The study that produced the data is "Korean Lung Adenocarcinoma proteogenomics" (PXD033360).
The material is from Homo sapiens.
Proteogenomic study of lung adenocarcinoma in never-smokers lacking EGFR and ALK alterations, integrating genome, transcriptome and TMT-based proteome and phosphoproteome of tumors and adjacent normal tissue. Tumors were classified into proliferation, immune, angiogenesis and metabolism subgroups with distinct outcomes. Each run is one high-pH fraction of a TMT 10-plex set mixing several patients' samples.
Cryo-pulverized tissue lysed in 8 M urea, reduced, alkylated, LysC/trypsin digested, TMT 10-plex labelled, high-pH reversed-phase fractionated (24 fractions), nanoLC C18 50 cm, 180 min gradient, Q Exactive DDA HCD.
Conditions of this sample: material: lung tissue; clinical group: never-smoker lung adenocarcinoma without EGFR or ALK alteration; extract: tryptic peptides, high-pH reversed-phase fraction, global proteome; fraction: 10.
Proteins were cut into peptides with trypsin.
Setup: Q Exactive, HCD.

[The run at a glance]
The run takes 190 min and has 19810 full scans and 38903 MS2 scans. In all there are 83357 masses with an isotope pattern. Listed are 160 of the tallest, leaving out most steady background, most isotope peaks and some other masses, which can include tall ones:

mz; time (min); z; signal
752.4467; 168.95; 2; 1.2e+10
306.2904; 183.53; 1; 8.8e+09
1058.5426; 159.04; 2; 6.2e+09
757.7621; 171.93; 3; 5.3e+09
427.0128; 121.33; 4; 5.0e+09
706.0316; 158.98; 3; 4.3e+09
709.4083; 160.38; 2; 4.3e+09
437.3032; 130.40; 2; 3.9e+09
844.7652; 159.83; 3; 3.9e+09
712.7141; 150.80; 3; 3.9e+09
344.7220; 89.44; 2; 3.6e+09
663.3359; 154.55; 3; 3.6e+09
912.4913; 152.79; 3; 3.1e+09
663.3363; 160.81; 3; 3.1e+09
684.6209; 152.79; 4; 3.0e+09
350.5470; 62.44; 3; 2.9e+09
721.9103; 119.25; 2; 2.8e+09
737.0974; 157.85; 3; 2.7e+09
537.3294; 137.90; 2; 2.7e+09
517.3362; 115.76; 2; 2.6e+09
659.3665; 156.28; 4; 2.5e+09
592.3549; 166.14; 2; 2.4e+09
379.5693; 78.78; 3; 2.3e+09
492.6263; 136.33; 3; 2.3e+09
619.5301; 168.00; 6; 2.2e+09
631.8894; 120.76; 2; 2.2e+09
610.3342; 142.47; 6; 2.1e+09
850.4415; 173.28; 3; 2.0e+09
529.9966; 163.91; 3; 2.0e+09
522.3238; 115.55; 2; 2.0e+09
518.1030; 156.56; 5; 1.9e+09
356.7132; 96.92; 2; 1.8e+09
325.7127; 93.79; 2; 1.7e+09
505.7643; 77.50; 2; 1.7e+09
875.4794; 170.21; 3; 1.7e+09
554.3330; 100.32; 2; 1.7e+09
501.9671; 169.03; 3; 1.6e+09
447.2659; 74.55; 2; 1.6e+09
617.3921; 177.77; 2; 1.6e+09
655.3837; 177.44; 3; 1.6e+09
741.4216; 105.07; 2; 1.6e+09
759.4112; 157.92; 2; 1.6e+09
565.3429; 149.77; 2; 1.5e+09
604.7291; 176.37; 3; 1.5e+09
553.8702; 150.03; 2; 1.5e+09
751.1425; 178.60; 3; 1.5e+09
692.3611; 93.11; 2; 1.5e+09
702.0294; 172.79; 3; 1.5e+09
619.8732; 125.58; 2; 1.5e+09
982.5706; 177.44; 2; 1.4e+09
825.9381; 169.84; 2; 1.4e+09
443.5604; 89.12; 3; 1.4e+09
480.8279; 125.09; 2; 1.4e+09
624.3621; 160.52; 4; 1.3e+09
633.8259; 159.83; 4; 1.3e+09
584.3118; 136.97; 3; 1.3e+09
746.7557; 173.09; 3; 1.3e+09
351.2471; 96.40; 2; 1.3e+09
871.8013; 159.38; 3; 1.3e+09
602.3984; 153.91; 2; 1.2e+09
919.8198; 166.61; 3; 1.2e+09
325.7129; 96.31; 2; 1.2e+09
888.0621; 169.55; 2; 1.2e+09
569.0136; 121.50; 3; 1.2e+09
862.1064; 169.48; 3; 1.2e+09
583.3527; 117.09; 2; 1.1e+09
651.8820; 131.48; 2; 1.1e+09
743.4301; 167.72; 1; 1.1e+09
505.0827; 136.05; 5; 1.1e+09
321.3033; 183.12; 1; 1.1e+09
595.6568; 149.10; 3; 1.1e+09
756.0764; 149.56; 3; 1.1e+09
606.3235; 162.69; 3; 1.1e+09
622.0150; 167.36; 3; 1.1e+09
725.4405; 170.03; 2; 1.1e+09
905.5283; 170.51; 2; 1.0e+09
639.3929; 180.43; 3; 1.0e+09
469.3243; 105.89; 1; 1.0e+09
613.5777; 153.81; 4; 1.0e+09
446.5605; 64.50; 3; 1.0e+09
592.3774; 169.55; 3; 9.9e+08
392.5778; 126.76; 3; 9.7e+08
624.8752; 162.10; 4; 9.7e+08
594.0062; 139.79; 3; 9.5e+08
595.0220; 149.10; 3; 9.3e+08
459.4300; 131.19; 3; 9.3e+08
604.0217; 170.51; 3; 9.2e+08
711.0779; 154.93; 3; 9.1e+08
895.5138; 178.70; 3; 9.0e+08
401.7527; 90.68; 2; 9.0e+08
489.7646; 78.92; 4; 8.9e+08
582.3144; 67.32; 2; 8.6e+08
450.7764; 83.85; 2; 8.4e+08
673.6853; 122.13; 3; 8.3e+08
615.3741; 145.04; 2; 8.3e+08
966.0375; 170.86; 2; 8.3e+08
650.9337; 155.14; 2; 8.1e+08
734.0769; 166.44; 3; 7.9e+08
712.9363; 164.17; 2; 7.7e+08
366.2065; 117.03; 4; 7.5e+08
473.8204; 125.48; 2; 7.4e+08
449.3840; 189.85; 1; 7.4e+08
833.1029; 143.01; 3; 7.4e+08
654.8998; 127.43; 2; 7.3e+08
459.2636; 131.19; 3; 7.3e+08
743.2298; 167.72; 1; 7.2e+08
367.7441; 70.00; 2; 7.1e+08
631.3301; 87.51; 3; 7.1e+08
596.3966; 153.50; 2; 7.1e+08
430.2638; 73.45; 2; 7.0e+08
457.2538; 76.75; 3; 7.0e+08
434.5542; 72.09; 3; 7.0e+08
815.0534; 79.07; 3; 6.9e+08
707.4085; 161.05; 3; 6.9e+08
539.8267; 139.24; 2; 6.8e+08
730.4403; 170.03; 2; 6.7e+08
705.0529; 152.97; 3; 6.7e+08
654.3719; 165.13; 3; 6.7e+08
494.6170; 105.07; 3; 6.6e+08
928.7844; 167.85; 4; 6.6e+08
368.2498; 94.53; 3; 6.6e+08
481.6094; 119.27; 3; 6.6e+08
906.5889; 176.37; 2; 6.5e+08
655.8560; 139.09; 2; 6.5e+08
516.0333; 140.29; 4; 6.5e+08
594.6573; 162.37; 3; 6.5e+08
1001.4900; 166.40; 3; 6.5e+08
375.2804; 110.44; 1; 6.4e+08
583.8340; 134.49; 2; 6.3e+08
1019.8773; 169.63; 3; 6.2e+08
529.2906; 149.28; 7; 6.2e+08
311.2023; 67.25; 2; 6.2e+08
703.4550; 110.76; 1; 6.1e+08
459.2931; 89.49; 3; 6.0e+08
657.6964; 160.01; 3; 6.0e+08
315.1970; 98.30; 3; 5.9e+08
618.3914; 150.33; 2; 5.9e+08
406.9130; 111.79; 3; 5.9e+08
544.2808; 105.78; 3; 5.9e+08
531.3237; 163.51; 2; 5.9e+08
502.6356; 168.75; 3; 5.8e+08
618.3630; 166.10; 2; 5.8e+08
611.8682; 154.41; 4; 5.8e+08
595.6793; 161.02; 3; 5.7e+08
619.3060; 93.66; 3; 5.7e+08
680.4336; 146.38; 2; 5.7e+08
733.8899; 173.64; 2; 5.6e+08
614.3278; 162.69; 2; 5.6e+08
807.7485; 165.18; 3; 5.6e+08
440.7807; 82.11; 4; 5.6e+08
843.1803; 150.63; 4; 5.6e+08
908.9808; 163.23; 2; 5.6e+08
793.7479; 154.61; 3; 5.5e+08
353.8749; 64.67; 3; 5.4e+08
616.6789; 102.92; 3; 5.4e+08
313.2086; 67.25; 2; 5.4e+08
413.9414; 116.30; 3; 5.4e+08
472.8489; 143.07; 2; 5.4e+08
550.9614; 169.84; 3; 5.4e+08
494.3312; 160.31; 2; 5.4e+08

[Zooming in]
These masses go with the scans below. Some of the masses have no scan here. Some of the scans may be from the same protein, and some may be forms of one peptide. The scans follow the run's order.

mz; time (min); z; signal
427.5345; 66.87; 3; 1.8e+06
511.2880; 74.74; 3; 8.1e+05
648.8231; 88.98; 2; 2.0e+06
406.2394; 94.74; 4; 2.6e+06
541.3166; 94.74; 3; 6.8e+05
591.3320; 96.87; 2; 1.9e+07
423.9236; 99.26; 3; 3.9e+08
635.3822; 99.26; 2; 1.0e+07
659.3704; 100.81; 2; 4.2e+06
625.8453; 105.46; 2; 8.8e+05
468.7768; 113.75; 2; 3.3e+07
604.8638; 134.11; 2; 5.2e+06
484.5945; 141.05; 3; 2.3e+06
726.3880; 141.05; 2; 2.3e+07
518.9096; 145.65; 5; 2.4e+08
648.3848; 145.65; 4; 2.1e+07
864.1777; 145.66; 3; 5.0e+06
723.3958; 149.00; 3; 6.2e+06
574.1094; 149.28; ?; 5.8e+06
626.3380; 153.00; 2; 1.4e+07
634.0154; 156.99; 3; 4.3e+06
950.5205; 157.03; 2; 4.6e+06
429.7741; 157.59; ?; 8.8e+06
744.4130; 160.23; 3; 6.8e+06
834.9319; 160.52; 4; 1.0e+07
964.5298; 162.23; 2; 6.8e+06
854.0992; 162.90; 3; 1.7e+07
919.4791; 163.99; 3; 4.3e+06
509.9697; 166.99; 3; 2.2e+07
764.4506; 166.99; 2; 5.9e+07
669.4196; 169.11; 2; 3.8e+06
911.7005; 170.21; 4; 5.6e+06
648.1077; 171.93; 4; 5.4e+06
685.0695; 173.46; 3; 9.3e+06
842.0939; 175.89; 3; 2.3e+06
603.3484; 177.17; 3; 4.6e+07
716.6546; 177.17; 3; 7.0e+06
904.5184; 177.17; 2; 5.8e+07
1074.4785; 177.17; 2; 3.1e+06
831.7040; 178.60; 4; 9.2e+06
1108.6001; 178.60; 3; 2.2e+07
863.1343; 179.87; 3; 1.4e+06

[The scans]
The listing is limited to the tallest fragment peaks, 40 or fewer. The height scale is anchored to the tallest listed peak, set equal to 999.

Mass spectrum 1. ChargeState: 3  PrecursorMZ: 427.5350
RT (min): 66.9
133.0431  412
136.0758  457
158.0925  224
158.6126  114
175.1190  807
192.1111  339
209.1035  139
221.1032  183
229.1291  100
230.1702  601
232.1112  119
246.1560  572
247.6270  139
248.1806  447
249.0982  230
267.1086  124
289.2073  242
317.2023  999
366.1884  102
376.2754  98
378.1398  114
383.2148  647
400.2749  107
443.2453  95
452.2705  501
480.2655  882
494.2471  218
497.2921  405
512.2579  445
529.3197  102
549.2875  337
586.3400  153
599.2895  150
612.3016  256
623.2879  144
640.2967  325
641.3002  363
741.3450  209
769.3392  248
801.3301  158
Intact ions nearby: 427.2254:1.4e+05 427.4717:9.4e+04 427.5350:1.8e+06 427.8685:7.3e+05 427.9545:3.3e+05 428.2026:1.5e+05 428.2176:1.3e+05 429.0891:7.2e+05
Possible identities:
#1 [TMT6plex]-SYC[Carbamidomethyl]EEHAR | 0.99
Protein: Guanine nucleotide-binding protein G(I)/G(S)/G(O) subunit gamma-12 (GNG12, Q9UBI6)
Annotated peaks:
175.12 y1
246.16 y2
383.21 y3
192.11 y3(2+)
512.26 y4
641.30 y5
801.33 y6
317.20 b1
480.27 b2
640.30 b3
769.34 b4
158.09 y1-NH3
229.13 y2-NH3
366.19 y3-NH3
494.25 y4-H2O
247.63 y4-H2O(2+)
623.29 y5-H2O
289.21 a1
452.27 a2
612.30 a3
741.35 a4
209.10 internal HA
249.10 internal EH-H2O
267.11 internal EH
133.04 imm. C(cam)
136.08 imm. Y
230.17 tag ion

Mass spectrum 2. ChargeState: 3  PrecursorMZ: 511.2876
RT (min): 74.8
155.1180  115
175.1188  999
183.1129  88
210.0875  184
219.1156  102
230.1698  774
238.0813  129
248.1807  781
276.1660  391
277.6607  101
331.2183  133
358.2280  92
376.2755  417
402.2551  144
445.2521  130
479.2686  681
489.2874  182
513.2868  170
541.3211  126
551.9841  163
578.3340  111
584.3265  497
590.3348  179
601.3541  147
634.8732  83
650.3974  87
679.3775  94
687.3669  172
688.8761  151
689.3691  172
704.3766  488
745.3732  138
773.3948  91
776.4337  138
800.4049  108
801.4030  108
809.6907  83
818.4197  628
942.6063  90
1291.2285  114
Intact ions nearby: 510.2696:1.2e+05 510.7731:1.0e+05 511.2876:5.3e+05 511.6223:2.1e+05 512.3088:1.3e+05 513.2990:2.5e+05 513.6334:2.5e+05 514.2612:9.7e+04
Possible identities:
#1 [TMT6plex]-TASTNNIAQARR | 0.99
Protein: Guanine nucleotide-binding protein G(I)/G(S)/G(O) subunit gamma-12 (GNG12, Q9UBI6)
Annotated peaks:
175.12 y1
601.35 y5
331.22 b1
402.26 b2
489.29 b3
590.33 b4
704.38 b5
818.42 b6
679.38 b11(2+)
513.29 y4-NH3
584.33 y5-NH3
800.40 b6-H2O
230.17 tag ion
801.40 b6-H2O M+1

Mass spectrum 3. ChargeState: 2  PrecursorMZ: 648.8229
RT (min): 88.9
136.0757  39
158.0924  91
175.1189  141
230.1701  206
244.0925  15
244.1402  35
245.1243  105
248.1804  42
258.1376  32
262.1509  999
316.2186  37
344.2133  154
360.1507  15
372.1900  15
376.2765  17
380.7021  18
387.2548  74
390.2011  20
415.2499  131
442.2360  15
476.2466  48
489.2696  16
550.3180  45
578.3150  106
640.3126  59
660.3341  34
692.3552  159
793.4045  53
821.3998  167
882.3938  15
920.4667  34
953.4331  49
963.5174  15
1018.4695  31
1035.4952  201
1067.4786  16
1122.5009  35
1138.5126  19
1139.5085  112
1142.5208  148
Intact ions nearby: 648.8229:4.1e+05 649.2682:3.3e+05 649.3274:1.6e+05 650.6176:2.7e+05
Possible identities:
#1 [TMT6plex]-NAYNEVDSR | 0.99
Protein: WD repeat- and FYVE domain-containing protein 4 (WDFY4, Q6ZS81)
Annotated peaks:
175.12 y1
262.15 y2
476.25 y4
882.39 y7
953.43 y8
344.21 b1
415.25 b2
578.32 b3
692.36 b4
821.40 b5
920.47 b6
1035.50 b7
158.09 y1-NH3
244.14 y2-H2O
245.12 y2-NH3
360.15 y3-NH3
1018.47 b7-NH3
316.22 a1
387.25 a2
550.32 a3
793.40 a5
640.31 precursor-NH3(2+)
244.09 internal NE
136.08 imm. Y
230.17 tag ion

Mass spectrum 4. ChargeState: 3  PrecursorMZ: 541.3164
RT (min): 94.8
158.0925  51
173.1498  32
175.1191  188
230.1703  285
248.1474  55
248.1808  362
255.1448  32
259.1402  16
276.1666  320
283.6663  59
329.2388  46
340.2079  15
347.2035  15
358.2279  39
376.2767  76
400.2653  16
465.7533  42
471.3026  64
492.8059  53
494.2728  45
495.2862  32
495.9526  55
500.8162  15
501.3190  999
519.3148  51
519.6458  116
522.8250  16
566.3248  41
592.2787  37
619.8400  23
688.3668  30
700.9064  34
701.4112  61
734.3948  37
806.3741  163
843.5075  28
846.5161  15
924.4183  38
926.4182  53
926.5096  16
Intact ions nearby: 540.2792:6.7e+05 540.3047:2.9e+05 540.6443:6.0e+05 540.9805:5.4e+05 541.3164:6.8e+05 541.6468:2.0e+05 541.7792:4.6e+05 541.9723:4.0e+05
Possible identities:
#1 [TMT6plex]-QHALLQEELRR | 0.90
Protein: Rho guanine nucleotide exchange factor 2 (ARHGEF2, Q92974)
Annotated peaks:
175.12 y1
358.23 b1
495.29 b2
248.15 b2(2+)
566.32 b3
283.67 b3(2+)
340.21 b4(2+)
158.09 y1-NH3
926.51 y7-NH3
230.17 tag ion

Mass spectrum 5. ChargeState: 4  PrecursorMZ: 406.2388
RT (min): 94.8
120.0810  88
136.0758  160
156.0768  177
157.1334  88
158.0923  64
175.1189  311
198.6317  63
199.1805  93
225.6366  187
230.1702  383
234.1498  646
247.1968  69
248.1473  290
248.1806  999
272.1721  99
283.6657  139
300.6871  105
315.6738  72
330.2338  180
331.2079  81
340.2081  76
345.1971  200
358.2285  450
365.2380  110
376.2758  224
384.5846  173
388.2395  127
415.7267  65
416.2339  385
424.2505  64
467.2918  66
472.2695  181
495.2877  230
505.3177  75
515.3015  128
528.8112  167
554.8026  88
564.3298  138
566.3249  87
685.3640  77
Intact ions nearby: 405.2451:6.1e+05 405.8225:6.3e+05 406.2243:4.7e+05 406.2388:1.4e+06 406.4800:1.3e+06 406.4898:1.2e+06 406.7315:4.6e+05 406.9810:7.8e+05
The same neutral mass as scan 4, at another charge and at about the same time. The peaks in common include scan 4's b1, b2, b2(2+), b3, b3(2+), b4(2+) and y1.
Possible identities:
#1 [TMT6plex]-QHALLQEELRR | 0.99
Protein: Rho guanine nucleotide exchange factor 2 (ARHGEF2, Q92974)
Annotated peaks:
175.12 y1
415.73 y6(2+)
472.27 y7(2+)
528.81 y8(2+)
564.33 y9(2+)
358.23 b1
495.29 b2
248.15 b2(2+)
566.32 b3
283.67 b3(2+)
340.21 b4(2+)
158.09 y1-NH3
685.36 y5-NH3
388.24 b5-NH3(2+)
330.23 a1
467.29 a2
230.17 tag ion

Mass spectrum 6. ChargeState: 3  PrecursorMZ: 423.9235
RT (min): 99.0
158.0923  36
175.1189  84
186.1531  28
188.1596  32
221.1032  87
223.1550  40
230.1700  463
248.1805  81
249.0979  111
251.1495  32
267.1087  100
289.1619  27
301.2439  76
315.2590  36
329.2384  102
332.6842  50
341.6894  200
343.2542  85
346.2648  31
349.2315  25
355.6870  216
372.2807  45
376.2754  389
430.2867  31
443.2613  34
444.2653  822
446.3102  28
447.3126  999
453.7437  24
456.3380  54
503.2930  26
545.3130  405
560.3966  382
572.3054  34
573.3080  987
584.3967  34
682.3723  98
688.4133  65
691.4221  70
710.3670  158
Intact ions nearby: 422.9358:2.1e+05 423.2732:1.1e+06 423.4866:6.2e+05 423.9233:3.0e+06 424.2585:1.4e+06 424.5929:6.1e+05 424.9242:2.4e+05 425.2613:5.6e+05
Possible identities:
#1 [TMT6plex]-VDEHLAK[TMT6plex] | 0.99
Protein: Annexin A3 (ANXA3, P12429)
Annotated peaks:
376.28 y1
447.31 y2
560.40 y3
349.23 y4(2+)
329.24 b1
444.27 b2
573.31 b3
710.37 b4
355.69 b4(2+)
430.29 y2-NH3
301.24 a1
545.31 a3
682.37 a4
223.16 internal HL-CO
249.10 internal EH-H2O
251.15 internal HL
267.11 internal EH
230.17 tag ion

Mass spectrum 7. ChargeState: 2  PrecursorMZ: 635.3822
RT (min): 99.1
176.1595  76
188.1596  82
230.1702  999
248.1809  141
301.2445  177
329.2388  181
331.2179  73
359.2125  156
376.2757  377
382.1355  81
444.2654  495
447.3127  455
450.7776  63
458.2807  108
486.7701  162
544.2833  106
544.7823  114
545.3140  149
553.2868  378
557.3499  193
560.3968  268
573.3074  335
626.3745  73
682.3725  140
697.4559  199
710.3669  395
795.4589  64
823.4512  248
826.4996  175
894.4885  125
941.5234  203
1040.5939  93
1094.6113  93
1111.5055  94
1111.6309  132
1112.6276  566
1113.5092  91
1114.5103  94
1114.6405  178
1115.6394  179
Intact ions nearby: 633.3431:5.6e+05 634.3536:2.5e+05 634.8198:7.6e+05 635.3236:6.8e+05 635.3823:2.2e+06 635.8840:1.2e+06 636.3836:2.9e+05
Same neutral mass as scan 6, at another charge and at about the same time. The peaks in common include scan 6's b1, b2, b3, b4, y1, y2 and y3.
Possible identities:
#1 [TMT6plex]-VDEHLAK[TMT6plex] | 0.99
Protein: Annexin A3 (ANXA3, P12429)
Annotated peaks:
376.28 y1
447.31 y2
560.40 y3
697.46 y4
826.50 y5
941.52 y6
329.24 b1
444.27 b2
573.31 b3
710.37 b4
823.45 b5
894.49 b6
301.24 a1
545.31 a3
682.37 a4
795.46 a5
626.37 precursor-H2O(2+)
382.14 internal DEH
230.17 tag ion

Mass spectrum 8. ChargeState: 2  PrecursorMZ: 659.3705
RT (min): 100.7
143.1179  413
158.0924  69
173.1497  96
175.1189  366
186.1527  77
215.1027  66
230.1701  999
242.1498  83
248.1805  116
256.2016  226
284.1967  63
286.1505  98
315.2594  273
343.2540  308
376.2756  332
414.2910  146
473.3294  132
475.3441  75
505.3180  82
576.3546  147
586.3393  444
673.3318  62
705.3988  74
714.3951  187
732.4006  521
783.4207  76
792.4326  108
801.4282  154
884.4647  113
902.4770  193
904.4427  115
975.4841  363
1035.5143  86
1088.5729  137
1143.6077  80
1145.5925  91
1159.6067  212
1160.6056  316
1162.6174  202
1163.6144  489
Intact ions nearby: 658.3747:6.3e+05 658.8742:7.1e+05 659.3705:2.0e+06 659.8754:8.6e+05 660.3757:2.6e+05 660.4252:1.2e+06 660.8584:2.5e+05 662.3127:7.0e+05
Possible identities:
#1 [TMT6plex]-IAGDQSTLQR | 0.99
Protein: Acid sphingomyelinase-like phosphodiesterase 3b (SMPDL3B, Q92485)
Annotated peaks:
175.12 y1
732.40 y6
904.44 y8
975.48 y9
343.25 b1
414.29 b2
586.34 b4
714.40 b5
801.43 b6
902.48 b7
158.09 y1-NH3
286.15 y2-NH3
783.42 b6-H2O
884.46 b7-H2O
315.26 a1
242.15 internal LQ
230.17 tag ion

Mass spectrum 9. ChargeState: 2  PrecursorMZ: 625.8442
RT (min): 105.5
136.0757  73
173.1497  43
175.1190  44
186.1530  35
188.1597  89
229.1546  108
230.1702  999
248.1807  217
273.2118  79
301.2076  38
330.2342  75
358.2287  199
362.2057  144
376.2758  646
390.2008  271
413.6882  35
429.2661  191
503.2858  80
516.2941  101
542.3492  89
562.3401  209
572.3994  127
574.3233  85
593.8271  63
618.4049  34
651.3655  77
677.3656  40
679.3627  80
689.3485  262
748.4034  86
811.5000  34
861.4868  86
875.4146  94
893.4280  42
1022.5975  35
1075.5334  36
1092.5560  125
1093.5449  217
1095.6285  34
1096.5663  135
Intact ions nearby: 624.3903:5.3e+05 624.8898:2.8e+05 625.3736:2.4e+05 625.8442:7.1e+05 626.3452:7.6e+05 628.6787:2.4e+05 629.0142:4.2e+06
Possible identities:
#1 [TMT6plex]-C[Carbamidomethyl]LADADK[TMT6plex] | 0.98
Protein: Actin-related protein 2/3 complex subunit 1B (ARPC1B, O15143)
Annotated peaks:
376.28 y1
562.34 y3
677.37 y4
748.40 y5
861.49 y6
390.20 b1
503.29 b2
574.32 b3
689.35 b4
875.41 b6
362.21 a1
230.17 tag ion

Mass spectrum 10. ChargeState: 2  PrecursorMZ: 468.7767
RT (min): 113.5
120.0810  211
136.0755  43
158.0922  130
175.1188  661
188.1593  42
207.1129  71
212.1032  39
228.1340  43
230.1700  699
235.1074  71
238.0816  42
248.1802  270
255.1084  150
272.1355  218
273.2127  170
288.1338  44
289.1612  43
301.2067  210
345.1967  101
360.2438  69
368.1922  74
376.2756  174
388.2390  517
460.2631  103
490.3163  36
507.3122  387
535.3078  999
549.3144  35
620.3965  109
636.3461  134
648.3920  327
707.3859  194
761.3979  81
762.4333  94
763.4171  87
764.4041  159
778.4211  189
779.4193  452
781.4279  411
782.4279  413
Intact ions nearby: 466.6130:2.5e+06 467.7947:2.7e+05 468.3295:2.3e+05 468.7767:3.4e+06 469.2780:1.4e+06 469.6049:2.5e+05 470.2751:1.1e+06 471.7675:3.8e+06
Possible identities:
#1 [TMT6plex]-ASFLGGR | 0.95
Protein: Protein ABHD15 (ABHD15, Q6UXT9)
Annotated peaks:
175.12 y1
289.16 y3
549.31 y5
636.35 y6
301.21 b1
388.24 b2
535.31 b3
648.39 b4
762.43 b6
158.09 y1-NH3
272.14 y3-NH3
273.21 a1
360.24 a2
507.31 a3
620.40 a4
460.26 precursor-NH3(2+)
207.11 internal SF-CO
228.13 internal LGG
235.11 internal SF
120.08 imm. F
230.17 tag ion

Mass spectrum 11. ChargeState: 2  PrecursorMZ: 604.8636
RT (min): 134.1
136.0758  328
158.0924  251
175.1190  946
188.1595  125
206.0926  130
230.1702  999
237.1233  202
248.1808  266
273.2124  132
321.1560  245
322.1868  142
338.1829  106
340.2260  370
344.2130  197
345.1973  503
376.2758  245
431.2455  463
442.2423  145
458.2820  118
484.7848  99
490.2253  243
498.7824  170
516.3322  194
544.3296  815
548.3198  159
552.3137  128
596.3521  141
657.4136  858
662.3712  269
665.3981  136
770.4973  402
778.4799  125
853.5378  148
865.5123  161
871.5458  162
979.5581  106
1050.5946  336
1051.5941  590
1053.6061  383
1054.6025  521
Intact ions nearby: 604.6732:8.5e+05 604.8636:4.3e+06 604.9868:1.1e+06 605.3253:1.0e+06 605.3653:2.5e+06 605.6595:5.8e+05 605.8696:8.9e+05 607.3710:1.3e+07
Possible identities:
#1 [TMT6plex]-NSIILTYR | 0.99
Protein: Cleavage and polyadenylation specificity factor subunit 2 (CPSF2, Q9P2I0)
Annotated peaks:
175.12 y1
338.18 y2
552.31 y4
665.40 y5
778.48 y6
865.51 y7
344.21 b1
431.25 b2
544.33 b3
657.41 b4
770.50 b5
871.55 b6
158.09 y1-NH3
321.16 y2-NH3
853.54 b6-H2O
516.33 a3
596.35 precursor-NH3(2+)
136.08 imm. Y
230.17 tag ion

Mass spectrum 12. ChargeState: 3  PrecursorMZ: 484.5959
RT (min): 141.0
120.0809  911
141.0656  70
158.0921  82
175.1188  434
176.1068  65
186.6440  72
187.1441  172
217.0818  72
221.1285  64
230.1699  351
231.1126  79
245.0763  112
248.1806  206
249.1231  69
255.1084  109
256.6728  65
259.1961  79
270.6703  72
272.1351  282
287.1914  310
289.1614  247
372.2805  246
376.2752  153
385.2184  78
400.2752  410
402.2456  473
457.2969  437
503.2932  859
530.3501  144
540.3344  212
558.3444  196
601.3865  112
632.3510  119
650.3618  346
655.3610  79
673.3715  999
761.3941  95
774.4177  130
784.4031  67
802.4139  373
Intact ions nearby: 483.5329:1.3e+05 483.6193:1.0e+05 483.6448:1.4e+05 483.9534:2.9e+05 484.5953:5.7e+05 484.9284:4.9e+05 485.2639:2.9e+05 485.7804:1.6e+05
Possible identities:
#1 [TMT6plex]-GIGTDEFTLNR | 0.99
Protein: Annexin A3 (ANXA3, P12429)
Annotated peaks:
175.12 y1
289.16 y2
402.25 y3
503.29 y4
650.36 y5
287.19 b1
400.28 b2
457.30 b3
558.34 b4
673.37 b5
802.41 b6
158.09 y1-NH3
272.14 y2-NH3
385.22 y3-NH3
632.35 y5-H2O
761.39 y6-H2O
540.33 b4-H2O
655.36 b5-H2O
784.40 b6-H2O
259.20 a1
372.28 a2
530.35 a4
774.42 a6
217.08 internal TD
221.13 internal FT-CO
231.11 internal FT-H2O
245.08 internal DE
249.12 internal FT
120.08 imm. F
230.17 tag ion

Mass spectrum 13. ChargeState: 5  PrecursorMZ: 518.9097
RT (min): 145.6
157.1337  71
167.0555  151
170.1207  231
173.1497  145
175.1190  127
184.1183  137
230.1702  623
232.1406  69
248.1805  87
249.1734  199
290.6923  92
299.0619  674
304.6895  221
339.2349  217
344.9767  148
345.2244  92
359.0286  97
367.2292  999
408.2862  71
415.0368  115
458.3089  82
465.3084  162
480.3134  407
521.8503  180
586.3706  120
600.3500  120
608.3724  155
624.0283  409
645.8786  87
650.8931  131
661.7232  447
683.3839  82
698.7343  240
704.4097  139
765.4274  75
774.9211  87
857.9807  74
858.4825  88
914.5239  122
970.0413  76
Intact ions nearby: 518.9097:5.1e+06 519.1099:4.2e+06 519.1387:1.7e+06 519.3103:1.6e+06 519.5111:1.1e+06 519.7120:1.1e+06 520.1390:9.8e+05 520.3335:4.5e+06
Possible identities:
#1 [TMT6plex]-HLQLAIRNDEELNK[TMT6plex]LLGR | 0.99
Protein: Histone H2A type 1-B/E (H2AC4, P04908) (or a close relative)
Annotated peaks:
175.12 y1
232.14 y2
345.22 y3
458.31 y4
408.29 y5(2+)
465.31 y6(2+)
521.85 y7(2+)
586.37 y8(2+)
650.89 y9(2+)
765.43 y11(2+)
600.35 y13(3+)
624.03 y14(3+)
661.72 y15(3+)
704.41 y16(3+)
367.23 b1
184.12 b1(2+)
480.31 b2
608.37 b3
304.69 b3(2+)
645.88 b9(2+)
774.92 b11(2+)
339.23 a1
230.17 tag ion

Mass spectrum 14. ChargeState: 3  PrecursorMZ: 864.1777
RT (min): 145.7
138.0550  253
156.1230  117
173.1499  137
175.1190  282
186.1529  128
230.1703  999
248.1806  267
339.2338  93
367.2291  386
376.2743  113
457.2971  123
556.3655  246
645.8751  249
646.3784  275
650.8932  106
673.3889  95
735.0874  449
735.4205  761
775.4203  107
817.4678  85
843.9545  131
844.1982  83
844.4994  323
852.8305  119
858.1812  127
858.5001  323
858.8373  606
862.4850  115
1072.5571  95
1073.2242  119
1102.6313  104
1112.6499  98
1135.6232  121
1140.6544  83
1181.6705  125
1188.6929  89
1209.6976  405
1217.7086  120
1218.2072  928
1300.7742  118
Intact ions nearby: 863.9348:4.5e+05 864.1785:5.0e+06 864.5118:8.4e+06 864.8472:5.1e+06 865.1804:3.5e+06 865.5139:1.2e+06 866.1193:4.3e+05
The same neutral mass as scan 13, in a different charge state and at about the same time. The peaks in common include scan 13's b1, b9(2+), y1 and y9(2+).
Possible identities:
#1 [TMT6plex]-HLQLAIRNDEELNK[TMT6plex]LLGR | 0.60
Protein: Histone H2A type 1-B/E (H2AC4, P04908) (or a close relative), if the peptide is right
Annotated peaks:
175.12 y1
1300.77 y9
650.89 y9(2+)
1112.65 y17(2+)
367.23 b1
645.88 b9(2+)
339.23 a1
858.18 precursor-H2O(3+)
858.50 precursor-NH3(3+)
230.17 tag ion
646.38 b9(2+) M+1
858.84 precursor-NH3(3+) M+1

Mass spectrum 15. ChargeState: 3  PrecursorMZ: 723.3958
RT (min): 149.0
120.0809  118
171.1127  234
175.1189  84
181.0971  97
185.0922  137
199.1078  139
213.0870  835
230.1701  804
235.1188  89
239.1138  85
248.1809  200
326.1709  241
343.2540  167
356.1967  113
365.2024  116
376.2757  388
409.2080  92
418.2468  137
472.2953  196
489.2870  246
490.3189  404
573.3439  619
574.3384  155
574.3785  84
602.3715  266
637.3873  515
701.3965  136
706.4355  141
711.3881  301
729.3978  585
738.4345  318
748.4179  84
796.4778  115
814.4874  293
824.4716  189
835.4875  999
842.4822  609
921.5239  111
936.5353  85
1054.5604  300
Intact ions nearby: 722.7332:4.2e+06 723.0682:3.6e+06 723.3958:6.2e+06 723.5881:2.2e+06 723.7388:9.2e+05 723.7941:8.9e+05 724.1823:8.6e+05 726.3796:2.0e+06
Possible identities:
#1 [TMT6plex]-LEM[Oxidation]SSLPDLTPTFNK[TMT6plex] via the M+1 peak | 0.95
Protein: Laminin subunit beta-3 (LAMB3, Q13751)
Annotated peaks:
376.28 y1
490.32 y2
637.39 y3
738.43 y4
835.49 y5
418.25 y5(2+)
936.54 y6
343.25 b1
472.30 b2
729.40 b5-CH4SO
842.48 b6-CH4SO
1054.56 b8-CH4SO
326.17 internal LPD
120.08 imm. F
230.17 tag ion

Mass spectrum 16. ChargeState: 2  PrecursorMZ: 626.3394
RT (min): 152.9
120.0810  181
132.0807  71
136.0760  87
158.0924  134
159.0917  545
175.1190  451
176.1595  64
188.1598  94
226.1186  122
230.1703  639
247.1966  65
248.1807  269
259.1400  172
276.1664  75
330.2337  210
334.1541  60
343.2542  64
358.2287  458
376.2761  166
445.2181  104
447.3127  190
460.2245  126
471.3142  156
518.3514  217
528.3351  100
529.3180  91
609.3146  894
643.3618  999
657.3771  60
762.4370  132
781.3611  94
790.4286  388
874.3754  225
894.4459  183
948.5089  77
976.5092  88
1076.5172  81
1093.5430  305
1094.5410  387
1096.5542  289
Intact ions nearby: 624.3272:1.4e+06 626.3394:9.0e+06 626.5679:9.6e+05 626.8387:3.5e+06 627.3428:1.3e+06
Possible identities:
#1 [TMT6plex]-QLGDFWTR | 0.99
Protein: Laminin subunit beta-3 (LAMB3, Q13751)
Annotated peaks:
175.12 y1
276.17 y2
609.31 y4
781.36 y6
894.45 y7
358.23 b1
471.31 b2
528.34 b3
643.36 b4
790.43 b5
976.51 b6
158.09 y1-NH3
259.14 y2-NH3
445.22 y3-NH3
330.23 a1
762.44 a5
948.51 a6
334.15 internal FW
120.08 imm. F
159.09 imm. W
230.17 tag ion

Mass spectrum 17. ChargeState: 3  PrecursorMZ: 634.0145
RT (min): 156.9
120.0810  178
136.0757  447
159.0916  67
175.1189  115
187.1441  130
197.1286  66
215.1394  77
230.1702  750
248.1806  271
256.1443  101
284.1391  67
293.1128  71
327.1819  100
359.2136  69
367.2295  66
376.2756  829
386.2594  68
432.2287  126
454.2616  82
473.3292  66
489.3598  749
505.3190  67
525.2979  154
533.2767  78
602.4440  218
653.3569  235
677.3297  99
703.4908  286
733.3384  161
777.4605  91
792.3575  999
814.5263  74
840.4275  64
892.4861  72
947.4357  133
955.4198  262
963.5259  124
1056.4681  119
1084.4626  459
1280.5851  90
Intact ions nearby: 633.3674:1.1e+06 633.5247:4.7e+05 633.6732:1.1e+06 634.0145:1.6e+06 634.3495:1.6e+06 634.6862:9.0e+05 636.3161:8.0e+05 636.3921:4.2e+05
Possible identities:
#1 [TMT6plex]-SDTSGDYEITLLK[TMT6plex] | 0.99
Protein: Annexin A3 (ANXA3, P12429)
Annotated peaks:
376.28 y1
489.36 y2
602.44 y3
703.49 y4
432.23 b2
533.28 b3
677.33 b5
792.36 b6
955.42 b7
1084.46 b8
1280.59 b10-H2O
1056.47 a8
187.14 internal IT-CO
197.13 internal IT-H2O
215.14 internal IT
293.11 internal YE
136.08 imm. Y
230.17 tag ion

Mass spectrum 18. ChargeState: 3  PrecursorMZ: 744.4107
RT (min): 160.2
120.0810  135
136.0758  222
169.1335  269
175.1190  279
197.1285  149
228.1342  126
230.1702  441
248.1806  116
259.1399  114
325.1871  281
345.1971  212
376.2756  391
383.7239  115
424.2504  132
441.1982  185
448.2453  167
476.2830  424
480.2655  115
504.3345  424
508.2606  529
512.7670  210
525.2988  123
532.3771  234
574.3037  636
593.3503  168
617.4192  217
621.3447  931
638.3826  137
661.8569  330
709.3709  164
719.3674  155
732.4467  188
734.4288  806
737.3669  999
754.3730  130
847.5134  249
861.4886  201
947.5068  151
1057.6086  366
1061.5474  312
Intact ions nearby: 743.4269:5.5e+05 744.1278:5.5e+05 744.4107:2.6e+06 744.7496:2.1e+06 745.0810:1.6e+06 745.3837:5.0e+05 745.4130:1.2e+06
Possible identities:
#1 [TMT6plex]-NTEYPLNLPVEDIQK[TMT6plex] | 0.90
Protein: MORC family CW-type zinc finger protein 3 (MORC3, Q14149)
Annotated peaks:
376.28 y1
504.33 y2
617.42 y3
732.45 y4
861.49 y5
1057.61 y7
574.30 b3
737.37 b4
947.51 b6
1061.55 b7
709.37 a4
325.19 internal PLN
441.20 internal PVED
136.08 imm. Y
230.17 tag ion

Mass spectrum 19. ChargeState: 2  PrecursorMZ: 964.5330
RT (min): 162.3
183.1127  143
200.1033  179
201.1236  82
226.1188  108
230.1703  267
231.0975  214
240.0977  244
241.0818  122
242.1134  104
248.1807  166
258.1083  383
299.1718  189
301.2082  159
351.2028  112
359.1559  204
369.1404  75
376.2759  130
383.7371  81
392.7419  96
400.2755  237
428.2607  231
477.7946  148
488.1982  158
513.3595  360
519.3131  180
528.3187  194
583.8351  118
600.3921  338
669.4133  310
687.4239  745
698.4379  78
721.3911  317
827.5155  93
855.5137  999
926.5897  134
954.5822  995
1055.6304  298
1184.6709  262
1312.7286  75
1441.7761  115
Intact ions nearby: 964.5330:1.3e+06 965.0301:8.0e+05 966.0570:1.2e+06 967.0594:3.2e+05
Possible identities:
#1 [TMT6plex]-AVLSSPAVTEQEVAQVA | 0.99
Protein: Laminin subunit beta-3 (LAMB3, Q13751)
Annotated peaks:
301.21 b1
400.28 b2
513.36 b3
600.39 b4
687.42 b5
855.51 b7
954.58 b8
1055.63 b9
1184.67 b10
1312.73 b11
1441.78 b12
299.17 y3-H2O
669.41 b5-H2O
827.52 a7
926.59 a8
183.11 internal LS-H2O
200.10 internal AQ
201.12 internal LS
231.10 internal TE
240.10 internal EQ-H2O
258.11 internal EQ
359.16 internal TEQ
488.20 internal TEQE
230.17 tag ion

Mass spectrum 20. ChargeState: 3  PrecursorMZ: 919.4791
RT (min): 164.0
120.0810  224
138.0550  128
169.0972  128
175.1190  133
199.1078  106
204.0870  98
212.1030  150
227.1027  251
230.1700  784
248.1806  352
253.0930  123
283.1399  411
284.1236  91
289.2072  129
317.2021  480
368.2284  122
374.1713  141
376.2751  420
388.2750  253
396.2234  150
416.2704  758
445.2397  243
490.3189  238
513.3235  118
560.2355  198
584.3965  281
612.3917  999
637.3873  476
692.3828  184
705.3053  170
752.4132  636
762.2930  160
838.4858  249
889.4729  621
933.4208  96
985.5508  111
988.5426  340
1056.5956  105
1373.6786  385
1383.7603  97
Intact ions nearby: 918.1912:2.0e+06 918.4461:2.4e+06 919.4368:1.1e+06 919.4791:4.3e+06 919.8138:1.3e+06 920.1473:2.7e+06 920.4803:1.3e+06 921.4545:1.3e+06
Possible identities:
#1 [TMT6plex]-SVPVPEFADSDPANIVHDFNK[TMT6plex] | 0.99
Protein: Integral membrane protein 2B (ITM2B, Q9Y287)
Annotated peaks:
376.28 y1
490.32 y2
637.39 y3
752.41 y4
889.47 y5
445.24 y5(2+)
988.54 y6
1383.76 y10
692.38 y10(2+)
317.20 b1
416.27 b2
513.32 b3
612.39 b4
838.49 b6
985.55 b7
1056.60 b8
1373.68 b11
289.21 a1
388.28 a2
584.40 a4
169.10 internal PA
199.11 internal PE-CO
227.10 internal PE
253.09 internal HD
283.14 internal PAN
284.12 internal DPA
374.17 internal PEF
396.22 internal PANI
560.24 internal PEFAD
120.08 imm. F
230.17 tag ion

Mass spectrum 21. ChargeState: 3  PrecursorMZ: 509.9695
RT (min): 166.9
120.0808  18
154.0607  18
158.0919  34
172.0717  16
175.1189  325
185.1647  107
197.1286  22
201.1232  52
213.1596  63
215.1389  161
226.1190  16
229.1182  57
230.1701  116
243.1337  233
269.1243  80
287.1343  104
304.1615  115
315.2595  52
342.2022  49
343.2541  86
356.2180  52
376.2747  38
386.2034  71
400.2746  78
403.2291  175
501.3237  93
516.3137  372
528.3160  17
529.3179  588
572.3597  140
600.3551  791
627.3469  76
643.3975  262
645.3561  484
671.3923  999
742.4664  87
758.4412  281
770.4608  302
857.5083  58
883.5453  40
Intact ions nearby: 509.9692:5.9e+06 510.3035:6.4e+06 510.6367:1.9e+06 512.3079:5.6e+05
Possible identities:
#1 [TMT6plex]-LGEAAVLEIVER | 0.99
Protein: Acid sphingomyelinase-like phosphodiesterase 3b (SMPDL3B, Q92485)
Annotated peaks:
175.12 y1
304.16 y2
403.23 y3
516.31 y4
645.36 y5
758.44 y6
857.51 y7
343.25 b1
400.27 b2
529.32 b3
600.36 b4
671.39 b5
770.46 b6
883.55 b7
158.09 y1-NH3
287.13 y2-NH3
386.20 y3-NH3
627.35 y5-H2O
315.26 a1
501.32 a3
572.36 a4
643.40 a5
742.47 a6
185.16 internal VL-CO
201.12 internal VE-CO
213.16 internal VL
215.14 internal LE-CO
229.12 internal VE
243.13 internal LE
342.20 internal VLE
356.22 internal LEI
230.17 tag ion

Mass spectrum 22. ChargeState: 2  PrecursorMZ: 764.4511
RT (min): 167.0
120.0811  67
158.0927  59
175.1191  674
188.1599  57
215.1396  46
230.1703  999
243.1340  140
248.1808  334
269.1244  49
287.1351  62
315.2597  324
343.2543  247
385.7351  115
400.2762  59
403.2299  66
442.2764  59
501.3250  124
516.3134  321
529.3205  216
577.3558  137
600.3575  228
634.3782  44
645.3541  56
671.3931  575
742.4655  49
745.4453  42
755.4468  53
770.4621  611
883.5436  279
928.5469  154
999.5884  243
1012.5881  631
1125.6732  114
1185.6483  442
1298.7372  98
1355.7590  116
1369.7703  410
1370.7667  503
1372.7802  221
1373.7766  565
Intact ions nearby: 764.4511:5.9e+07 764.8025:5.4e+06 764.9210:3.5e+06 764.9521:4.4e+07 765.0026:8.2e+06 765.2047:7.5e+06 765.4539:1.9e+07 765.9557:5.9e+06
The same neutral mass as scan 21, in a different charge state and at about the same time. The peaks in common include scan 21's b4, b5, b6, b7, y1, y3, y4 and y5.
Possible identities:
#1 [TMT6plex]-LGEAAVLEIVER | 0.99
Protein: Acid sphingomyelinase-like phosphodiesterase 3b (SMPDL3B, Q92485)
Annotated peaks:
175.12 y1
403.23 y3
516.31 y4
645.35 y5
928.55 y8
999.59 y9
1185.65 y11
343.25 b1
400.28 b2
529.32 b3
600.36 b4
671.39 b5
770.46 b6
883.54 b7
1012.59 b8
1125.67 b9
158.09 y1-NH3
287.14 y2-NH3
315.26 a1
501.33 a3
742.47 a6
755.45 precursor-H2O(2+)
215.14 internal LE-CO
243.13 internal LE
230.17 tag ion

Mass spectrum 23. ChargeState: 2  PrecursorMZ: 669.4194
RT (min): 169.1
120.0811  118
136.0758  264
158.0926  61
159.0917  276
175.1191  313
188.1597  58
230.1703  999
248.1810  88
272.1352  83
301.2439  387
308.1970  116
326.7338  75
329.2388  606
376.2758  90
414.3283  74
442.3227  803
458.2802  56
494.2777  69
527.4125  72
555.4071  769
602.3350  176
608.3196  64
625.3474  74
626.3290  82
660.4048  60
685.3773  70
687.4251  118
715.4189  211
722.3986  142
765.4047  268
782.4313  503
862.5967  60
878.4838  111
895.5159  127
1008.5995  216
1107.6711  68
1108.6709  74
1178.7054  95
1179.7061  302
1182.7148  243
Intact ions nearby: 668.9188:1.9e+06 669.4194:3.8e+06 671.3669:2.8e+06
Possible identities:
#1 [TMT6plex]-VLLPPLWNR via the M+1 peak | 0.99
Protein: WD repeat- and FYVE domain-containing protein 4 (WDFY4, Q6ZS81)
Annotated peaks:
175.12 y1
685.38 y5
782.43 y6
895.52 y7
1008.60 y8
329.24 b1
442.32 b2
555.41 b3
862.60 b6
158.09 y1-NH3
272.14 y2-NH3
765.40 y6-NH3
878.48 y7-NH3
301.24 a1
414.33 a2
527.41 a3
660.40 precursor-NH3(2+)
308.20 internal LPP
494.28 internal PPLW
608.32 internal PPLWN
159.09 imm. W
230.17 tag ion

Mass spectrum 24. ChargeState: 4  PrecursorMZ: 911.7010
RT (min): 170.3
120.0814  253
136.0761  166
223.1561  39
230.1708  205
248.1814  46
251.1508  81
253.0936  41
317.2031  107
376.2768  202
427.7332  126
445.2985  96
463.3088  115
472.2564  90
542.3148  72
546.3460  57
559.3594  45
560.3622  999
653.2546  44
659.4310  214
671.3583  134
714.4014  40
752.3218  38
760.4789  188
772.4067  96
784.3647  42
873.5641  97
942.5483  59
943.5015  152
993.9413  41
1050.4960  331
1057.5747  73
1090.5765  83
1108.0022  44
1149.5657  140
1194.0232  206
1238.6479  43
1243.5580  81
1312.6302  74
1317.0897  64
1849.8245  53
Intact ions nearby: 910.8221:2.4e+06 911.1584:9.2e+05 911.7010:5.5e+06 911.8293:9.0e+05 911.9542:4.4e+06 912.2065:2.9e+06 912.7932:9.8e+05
Possible identities:
#1 [TMT6plex]-SPQETYDVYC[Carbamidomethyl]YVDHLDGDVFHLTVPSK[TMT6plex] via the M+1 peak | 0.99
Protein: Versican core protein (VCAN, P13611)
Annotated peaks:
376.28 y1
463.31 y2
560.36 y3
659.43 y4
760.48 y5
873.56 y6
317.20 b1
542.31 b3
671.36 b4
772.41 b5
1050.50 b7
1149.57 b8
1312.63 b9
1849.82 b13
993.94 b14(2+)
1108.00 b16(2+)
1194.02 b18(2+)
1243.56 b19(2+)
1317.09 b20(2+)
445.30 y2-H2O
223.16 y2-H2O(2+)
251.15 internal HL
253.09 internal DH
120.08 imm. F
136.08 imm. Y
230.17 tag ion

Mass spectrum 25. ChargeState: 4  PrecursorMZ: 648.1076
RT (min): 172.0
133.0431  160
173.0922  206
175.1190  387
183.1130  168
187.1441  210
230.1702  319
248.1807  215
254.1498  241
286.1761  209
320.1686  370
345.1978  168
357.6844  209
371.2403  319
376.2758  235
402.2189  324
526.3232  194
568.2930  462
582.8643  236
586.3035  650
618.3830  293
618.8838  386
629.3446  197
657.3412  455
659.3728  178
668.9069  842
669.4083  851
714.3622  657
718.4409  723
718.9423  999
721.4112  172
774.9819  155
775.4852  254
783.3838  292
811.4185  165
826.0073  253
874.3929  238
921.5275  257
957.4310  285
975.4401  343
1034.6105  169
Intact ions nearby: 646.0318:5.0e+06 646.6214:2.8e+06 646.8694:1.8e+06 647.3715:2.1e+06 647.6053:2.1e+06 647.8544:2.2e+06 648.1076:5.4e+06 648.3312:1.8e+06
Possible identities:
#1 [TMT6plex]-DGPSAGC[Carbamidomethyl]TIVTALLSLAM[Oxidation]GRPVR via the M+2 peak | 0.90
Protein: Lon protease homolog, mitochondrial (LONP1, P36776)
Annotated peaks:
175.12 y1
371.24 y3
345.20 b1
402.22 b2
586.30 b4
657.34 b5
714.36 b6
874.39 b7
975.44 b8
568.29 b4-H2O
957.43 b8-H2O
629.34 a5
286.18 internal TAL
133.04 imm. C(cam)
230.17 tag ion

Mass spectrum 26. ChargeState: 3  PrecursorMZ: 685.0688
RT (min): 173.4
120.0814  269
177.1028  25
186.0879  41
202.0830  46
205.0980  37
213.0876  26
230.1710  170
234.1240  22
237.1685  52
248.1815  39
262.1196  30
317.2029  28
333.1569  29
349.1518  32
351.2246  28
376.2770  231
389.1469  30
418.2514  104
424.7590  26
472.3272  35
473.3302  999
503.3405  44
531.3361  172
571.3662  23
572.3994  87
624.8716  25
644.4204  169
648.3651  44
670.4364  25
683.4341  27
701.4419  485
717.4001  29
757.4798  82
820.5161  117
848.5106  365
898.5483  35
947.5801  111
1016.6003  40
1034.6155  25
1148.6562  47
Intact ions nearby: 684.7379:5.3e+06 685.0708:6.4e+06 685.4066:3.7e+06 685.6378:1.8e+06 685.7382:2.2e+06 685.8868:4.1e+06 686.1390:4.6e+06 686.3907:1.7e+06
Possible identities:
#1 [TMT6plex]-STILGFVSNFGQVPK[TMT6plex] via the M+1 peak | 0.99
Protein: WD repeat- and FYVE domain-containing protein 4 (WDFY4, Q6ZS81)
Annotated peaks:
376.28 y1
473.33 y2
237.17 y2(2+)
572.40 y3
757.48 y5
317.20 b1
418.25 b2
531.34 b3
644.42 b4
701.44 b5
848.51 b6
947.58 b7
1034.62 b8
1148.66 b9
683.43 b5-H2O
1016.60 b8-H2O
503.34 a3
820.52 a6
177.10 internal GF-CO
186.09 internal GQ
202.08 internal SN
205.10 internal GF
234.12 internal NF-CO
262.12 internal NF
333.16 internal FGQ
349.15 internal SNF
120.08 imm. F
230.17 tag ion

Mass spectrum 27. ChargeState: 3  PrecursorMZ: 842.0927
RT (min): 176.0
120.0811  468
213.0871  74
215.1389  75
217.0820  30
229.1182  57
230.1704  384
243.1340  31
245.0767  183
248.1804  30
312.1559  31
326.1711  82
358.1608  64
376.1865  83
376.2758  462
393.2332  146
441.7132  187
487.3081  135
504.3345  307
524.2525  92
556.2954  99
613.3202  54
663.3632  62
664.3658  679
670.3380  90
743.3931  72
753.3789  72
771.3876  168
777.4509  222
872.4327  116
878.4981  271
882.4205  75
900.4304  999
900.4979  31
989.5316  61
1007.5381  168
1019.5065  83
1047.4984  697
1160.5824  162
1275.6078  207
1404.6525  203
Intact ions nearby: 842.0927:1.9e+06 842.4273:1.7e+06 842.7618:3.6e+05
Possible identities:
#1 [TMT6plex]-YYGGTEFIDELETLC[Carbamidomethyl]QK[TMT6plex] | 0.99
Protein: Serine hydroxymethyltransferase, cytosolic (SHMT1, P34896)
Annotated peaks:
376.28 y1
504.33 y2
664.37 y3
777.45 y4
878.50 y5
1007.54 y6
393.23 b1
556.30 b2
613.32 b3
670.34 b4
771.39 b5
900.43 b6
1047.50 b7
1160.58 b8
1275.61 b9
1404.65 b10
487.31 y2-NH3
989.53 y6-H2O
753.38 b5-H2O
882.42 b6-H2O
743.39 a5
872.43 a6
1019.51 a7
215.14 internal TL
217.08 internal DE-CO
229.12 internal ID
243.13 internal EL
245.08 internal DE
358.16 internal IDE
376.19 internal FID
120.08 imm. F
230.17 tag ion

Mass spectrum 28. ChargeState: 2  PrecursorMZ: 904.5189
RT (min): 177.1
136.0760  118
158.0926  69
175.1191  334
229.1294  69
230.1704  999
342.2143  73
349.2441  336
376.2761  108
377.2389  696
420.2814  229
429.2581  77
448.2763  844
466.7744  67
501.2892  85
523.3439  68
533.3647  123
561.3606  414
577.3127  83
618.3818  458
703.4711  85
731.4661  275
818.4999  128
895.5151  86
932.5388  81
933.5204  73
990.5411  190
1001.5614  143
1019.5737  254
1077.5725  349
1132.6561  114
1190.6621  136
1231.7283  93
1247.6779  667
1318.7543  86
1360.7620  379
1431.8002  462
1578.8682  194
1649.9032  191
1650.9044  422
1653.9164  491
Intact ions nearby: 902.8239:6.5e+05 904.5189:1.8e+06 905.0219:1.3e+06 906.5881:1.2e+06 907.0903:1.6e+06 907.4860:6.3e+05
Possible identities:
#1 [TMT6plex]-FALGLSGGSLVSMLAR | 0.99
Protein: 6-phosphogluconolactonase (PGLS, O95336)
Annotated peaks:
175.12 y1
577.31 y5
933.52 y9
990.54 y10
1077.57 y11
1190.66 y12
1247.68 y13
1360.76 y14
1431.80 y15
377.24 b1
448.28 b2
561.36 b3
618.38 b4
731.47 b5
818.50 b6
932.54 b8
1019.57 b9
1132.66 b10
1231.73 b11
1318.75 b12
158.09 y1-NH3
229.13 y2-NH3
342.21 y3-NH3
1001.56 b9-H2O
349.24 a1
420.28 a2
533.36 a3
703.47 a5
895.52 precursor-H2O(2+)
230.17 tag ion

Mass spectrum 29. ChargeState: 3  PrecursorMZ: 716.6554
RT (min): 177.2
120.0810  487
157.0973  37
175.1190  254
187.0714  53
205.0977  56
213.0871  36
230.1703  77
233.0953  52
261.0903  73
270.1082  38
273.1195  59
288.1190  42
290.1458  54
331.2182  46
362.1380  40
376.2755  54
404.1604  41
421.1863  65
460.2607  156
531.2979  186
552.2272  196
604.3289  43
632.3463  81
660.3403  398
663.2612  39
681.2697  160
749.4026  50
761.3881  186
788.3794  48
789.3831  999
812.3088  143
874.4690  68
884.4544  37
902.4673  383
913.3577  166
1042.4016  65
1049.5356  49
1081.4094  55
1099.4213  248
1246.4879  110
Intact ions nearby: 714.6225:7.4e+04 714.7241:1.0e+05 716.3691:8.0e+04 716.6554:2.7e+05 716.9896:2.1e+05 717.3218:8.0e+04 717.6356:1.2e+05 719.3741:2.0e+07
Possible identities:
#1 [TMT6plex]-TEAEELFGETMEMMDR | 0.99
Protein: Laminin subunit beta-3 (LAMB3, Q13751)
Annotated peaks:
175.12 y1
290.15 y2
421.19 y3
552.23 y4
681.27 y5
812.31 y6
913.36 y7
1042.40 y8
1099.42 y9
1246.49 y10
331.22 b1
460.26 b2
531.30 b3
660.34 b4
789.38 b5
902.47 b6
1049.54 b7
273.12 y2-NH3
404.16 y3-NH3
663.26 y5-H2O
1081.41 y9-H2O
884.45 b6-H2O
632.35 a4
761.39 a5
874.47 a6
187.07 internal GE
205.10 internal FG
233.10 internal TM
261.09 internal ME
270.11 internal GET-H2O
288.12 internal GET
362.14 internal ETM
120.08 imm. F
230.17 tag ion

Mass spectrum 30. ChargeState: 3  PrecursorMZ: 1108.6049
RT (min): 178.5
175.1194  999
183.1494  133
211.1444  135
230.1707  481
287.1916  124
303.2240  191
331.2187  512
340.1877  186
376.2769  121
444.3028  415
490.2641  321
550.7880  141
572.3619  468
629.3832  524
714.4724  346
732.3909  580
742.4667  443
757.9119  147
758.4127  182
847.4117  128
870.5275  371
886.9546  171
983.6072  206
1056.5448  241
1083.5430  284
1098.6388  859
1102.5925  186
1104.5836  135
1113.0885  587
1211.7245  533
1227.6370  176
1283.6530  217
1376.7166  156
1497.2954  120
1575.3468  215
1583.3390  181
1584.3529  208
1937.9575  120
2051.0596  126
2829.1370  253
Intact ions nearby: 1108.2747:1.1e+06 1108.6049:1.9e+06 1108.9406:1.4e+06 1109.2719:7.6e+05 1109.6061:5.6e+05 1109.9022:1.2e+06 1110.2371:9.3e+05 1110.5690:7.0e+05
Possible identities:
#1 [TMT6plex]-TLQGLQLDLPLEEETLSLPRDLESLDR via the M+1 peak | 0.99
Protein: Laminin subunit beta-3 (LAMB3, Q13751)
Annotated peaks:
175.12 y1
490.26 y4
732.39 y6
847.41 y7
550.79 y9(2+)
757.91 y13(2+)
886.95 y15(2+)
1056.54 y18(2+)
1113.09 y19(2+)
331.22 b1
444.30 b2
572.36 b3
629.38 b4
742.47 b5
870.53 b6
983.61 b7
1098.64 b8
1211.72 b9
1083.54 y9-NH3
1283.65 y11-NH3
1104.58 y19-NH3(2+)
303.22 a1
714.47 a5
1102.59 precursor-NH3(3+)
183.15 internal LP-CO
211.14 internal LP
340.19 internal PLE
230.17 tag ion
758.41 y13(2+) M+1

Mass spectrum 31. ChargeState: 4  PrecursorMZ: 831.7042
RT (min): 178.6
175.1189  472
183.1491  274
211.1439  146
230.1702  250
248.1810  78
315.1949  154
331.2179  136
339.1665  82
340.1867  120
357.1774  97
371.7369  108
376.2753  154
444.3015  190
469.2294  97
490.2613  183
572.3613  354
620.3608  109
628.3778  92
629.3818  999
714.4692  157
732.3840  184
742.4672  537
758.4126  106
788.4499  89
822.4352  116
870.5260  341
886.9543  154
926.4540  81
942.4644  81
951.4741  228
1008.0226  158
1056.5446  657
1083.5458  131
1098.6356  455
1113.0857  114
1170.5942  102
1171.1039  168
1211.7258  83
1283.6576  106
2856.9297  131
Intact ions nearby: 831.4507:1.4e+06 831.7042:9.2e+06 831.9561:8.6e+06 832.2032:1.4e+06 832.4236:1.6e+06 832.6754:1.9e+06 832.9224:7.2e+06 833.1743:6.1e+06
Possible identities:
#1 [TMT6plex]-TLQGLQLDLPLEEETLSLPRDLESLDR via the M+1 peak | 0.99
Protein: Laminin subunit beta-3 (LAMB3, Q13751)
Annotated peaks:
175.12 y1
490.26 y4
732.38 y6
822.44 y14(2+)
886.95 y15(2+)
951.47 y16(2+)
1008.02 y17(2+)
1056.54 y18(2+)
1113.09 y19(2+)
1170.59 y20(2+)
331.22 b1
444.30 b2
572.36 b3
629.38 b4
742.47 b5
870.53 b6
1098.64 b8
1211.73 b9
1083.55 y9-NH3
1283.66 y11-NH3
942.46 y16-H2O(2+)
714.47 a5
183.15 internal LP-CO
211.14 internal LP
340.19 internal PLE
357.18 internal QLD
469.23 internal PLEE
230.17 tag ion
1171.10 y20(2+) M+1

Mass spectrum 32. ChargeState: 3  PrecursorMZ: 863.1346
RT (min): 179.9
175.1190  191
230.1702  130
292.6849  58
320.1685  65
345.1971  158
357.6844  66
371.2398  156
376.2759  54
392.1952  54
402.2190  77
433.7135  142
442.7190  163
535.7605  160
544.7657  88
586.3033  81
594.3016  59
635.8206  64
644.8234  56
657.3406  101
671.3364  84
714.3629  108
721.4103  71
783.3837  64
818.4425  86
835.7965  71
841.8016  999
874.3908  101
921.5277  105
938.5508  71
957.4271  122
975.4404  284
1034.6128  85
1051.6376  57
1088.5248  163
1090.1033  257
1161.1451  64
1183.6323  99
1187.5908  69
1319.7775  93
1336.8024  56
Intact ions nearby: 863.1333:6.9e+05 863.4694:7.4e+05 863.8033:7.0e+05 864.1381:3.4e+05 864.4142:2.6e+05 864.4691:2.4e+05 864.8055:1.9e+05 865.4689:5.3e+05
Possible identities:
#1 [TMT6plex]-DGPSAGC[Carbamidomethyl]TIVTALLSLAM[Oxidation]GRPVR | 0.99
Protein: Lon protease homolog, mitochondrial (LONP1, P36776)
Annotated peaks:
175.12 y1
371.24 y3
292.68 y5(2+)
345.20 b1
402.22 b2
586.30 b4
657.34 b5
714.36 b6
874.39 b7
975.44 b8
1088.52 b9
1187.59 b10
938.55 y9-CH4SO
1051.64 y10-CH4SO
1336.80 y13-CH4SO
957.43 b8-H2O
841.80 precursor-CH4SO(3+)
230.17 tag ion

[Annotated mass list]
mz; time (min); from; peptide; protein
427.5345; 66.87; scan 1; [TMT6plex]-SYC[Carbamidomethyl]EEHAR; GNG12
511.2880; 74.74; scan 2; [TMT6plex]-TASTNNIAQARR; GNG12
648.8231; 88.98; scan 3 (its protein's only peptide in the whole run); [TMT6plex]-NAYNEVDSR; WDFY4 (rests on one peptide)
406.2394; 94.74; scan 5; [TMT6plex]-QHALLQEELRR; ARHGEF2
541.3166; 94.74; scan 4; [TMT6plex]-QHALLQEELRR; ARHGEF2
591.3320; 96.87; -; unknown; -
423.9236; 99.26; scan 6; [TMT6plex]-VDEHLAK[TMT6plex]; ANXA3
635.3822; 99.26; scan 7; [TMT6plex]-VDEHLAK[TMT6plex]; ANXA3
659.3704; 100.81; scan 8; [TMT6plex]-IAGDQSTLQR; SMPDL3B
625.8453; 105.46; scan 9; [TMT6plex]-C[Carbamidomethyl]LADADK[TMT6plex]; ARPC1B
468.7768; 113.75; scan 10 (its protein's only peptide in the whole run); [TMT6plex]-ASFLGGR; ABHD15 (rests on one peptide)
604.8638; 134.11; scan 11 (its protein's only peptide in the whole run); [TMT6plex]-NSIILTYR; CPSF2 (rests on one peptide)
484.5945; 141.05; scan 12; [TMT6plex]-GIGTDEFTLNR; ANXA3
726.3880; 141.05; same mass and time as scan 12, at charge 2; [TMT6plex]-GIGTDEFTLNR; ANXA3
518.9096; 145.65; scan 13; [TMT6plex]-HLQLAIRNDEELNK[TMT6plex]LLGR; H2AC4 (or a close relative)
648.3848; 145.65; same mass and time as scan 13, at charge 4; [TMT6plex]-HLQLAIRNDEELNK[TMT6plex]LLGR; H2AC4 (or a close relative)
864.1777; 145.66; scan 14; [TMT6plex]-HLQLAIRNDEELNK[TMT6plex]LLGR (uncertain); H2AC4 (or a close relative), if the peptide is right
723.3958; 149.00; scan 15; [TMT6plex]-LEM[Oxidation]SSLPDLTPTFNK[TMT6plex] via the M+1 peak; LAMB3
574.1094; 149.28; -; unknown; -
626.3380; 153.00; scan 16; [TMT6plex]-QLGDFWTR; LAMB3
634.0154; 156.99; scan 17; [TMT6plex]-SDTSGDYEITLLK[TMT6plex]; ANXA3
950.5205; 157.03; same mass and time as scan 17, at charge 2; [TMT6plex]-SDTSGDYEITLLK[TMT6plex]; ANXA3
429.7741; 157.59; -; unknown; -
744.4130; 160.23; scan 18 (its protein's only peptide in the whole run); [TMT6plex]-NTEYPLNLPVEDIQK[TMT6plex]; MORC3 (rests on one peptide)
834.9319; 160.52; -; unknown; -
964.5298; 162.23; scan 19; [TMT6plex]-AVLSSPAVTEQEVAQVA; LAMB3
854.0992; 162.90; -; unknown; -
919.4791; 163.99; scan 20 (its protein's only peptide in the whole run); [TMT6plex]-SVPVPEFADSDPANIVHDFNK[TMT6plex]; ITM2B (rests on one peptide)
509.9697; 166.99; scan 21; [TMT6plex]-LGEAAVLEIVER; SMPDL3B
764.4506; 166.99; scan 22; [TMT6plex]-LGEAAVLEIVER; SMPDL3B
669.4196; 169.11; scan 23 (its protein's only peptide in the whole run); [TMT6plex]-VLLPPLWNR via the M+1 peak; WDFY4 (rests on one peptide)
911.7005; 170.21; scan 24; [TMT6plex]-SPQETYDVYC[Carbamidomethyl]YVDHLDGDVFHLTVPSK[TMT6plex] via the M+1 peak; VCAN
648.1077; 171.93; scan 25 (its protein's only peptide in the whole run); [TMT6plex]-DGPSAGC[Carbamidomethyl]TIVTALLSLAM[Oxidation]GRPVR via the M+2 peak; LONP1 (rests on one peptide)
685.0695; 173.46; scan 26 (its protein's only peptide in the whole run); [TMT6plex]-STILGFVSNFGQVPK[TMT6plex] via the M+1 peak; WDFY4 (rests on one peptide)
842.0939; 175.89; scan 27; [TMT6plex]-YYGGTEFIDELETLC[Carbamidomethyl]QK[TMT6plex]; SHMT1
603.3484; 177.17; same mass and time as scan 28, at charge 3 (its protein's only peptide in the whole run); [TMT6plex]-FALGLSGGSLVSMLAR; PGLS (rests on one peptide)
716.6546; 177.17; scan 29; [TMT6plex]-TEAEELFGETMEMMDR; LAMB3
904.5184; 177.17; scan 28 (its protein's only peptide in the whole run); [TMT6plex]-FALGLSGGSLVSMLAR; PGLS (rests on one peptide)
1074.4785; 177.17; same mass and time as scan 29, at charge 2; [TMT6plex]-TEAEELFGETMEMMDR; LAMB3
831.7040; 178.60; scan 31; [TMT6plex]-TLQGLQLDLPLEEETLSLPRDLESLDR via the M+1 peak; LAMB3
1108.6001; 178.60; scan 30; [TMT6plex]-TLQGLQLDLPLEEETLSLPRDLESLDR via the M+1 peak; LAMB3
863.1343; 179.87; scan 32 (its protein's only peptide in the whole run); [TMT6plex]-DGPSAGC[Carbamidomethyl]TIVTALLSLAM[Oxidation]GRPVR; LONP1 (rests on one peptide)

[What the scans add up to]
- Scans 1 and 2: 2 peptides of Guanine nucleotide-binding protein G(I)/G(S)/G(O) subunit gamma-12 (GNG12, Q9UBI6). These scans cover residues 5-16 and 41-48 of its 72 residues.
- Scans 3, 23 and 26: 3 peptides of WD repeat- and FYVE domain-containing protein 4 (WDFY4, Q6ZS81). These scans cover residues 1305-1313, 2797-2811 and 2895-2903 of its 3184 residues.
- Scans 6, 7, 12 and 17: 3 peptides of Annexin A3 (ANXA3, P12429). These scans cover residues 170-176, 264-274 and 305-317 of its 323 residues.
- Scans 8, 21 and 22: 2 peptides of Acid sphingomyelinase-like phosphodiesterase 3b (SMPDL3B, Q92485). These scans cover residues 103-114 and 382-391 of its 455 residues.
- Scans 15, 16, 19, 29, 30 and 31: 5 peptides of Laminin subunit beta-3 (LAMB3, Q13751). These scans cover residues 636-652, 661-687, 772-786, 1035-1042 and 1110-1125 of its 1172 residues.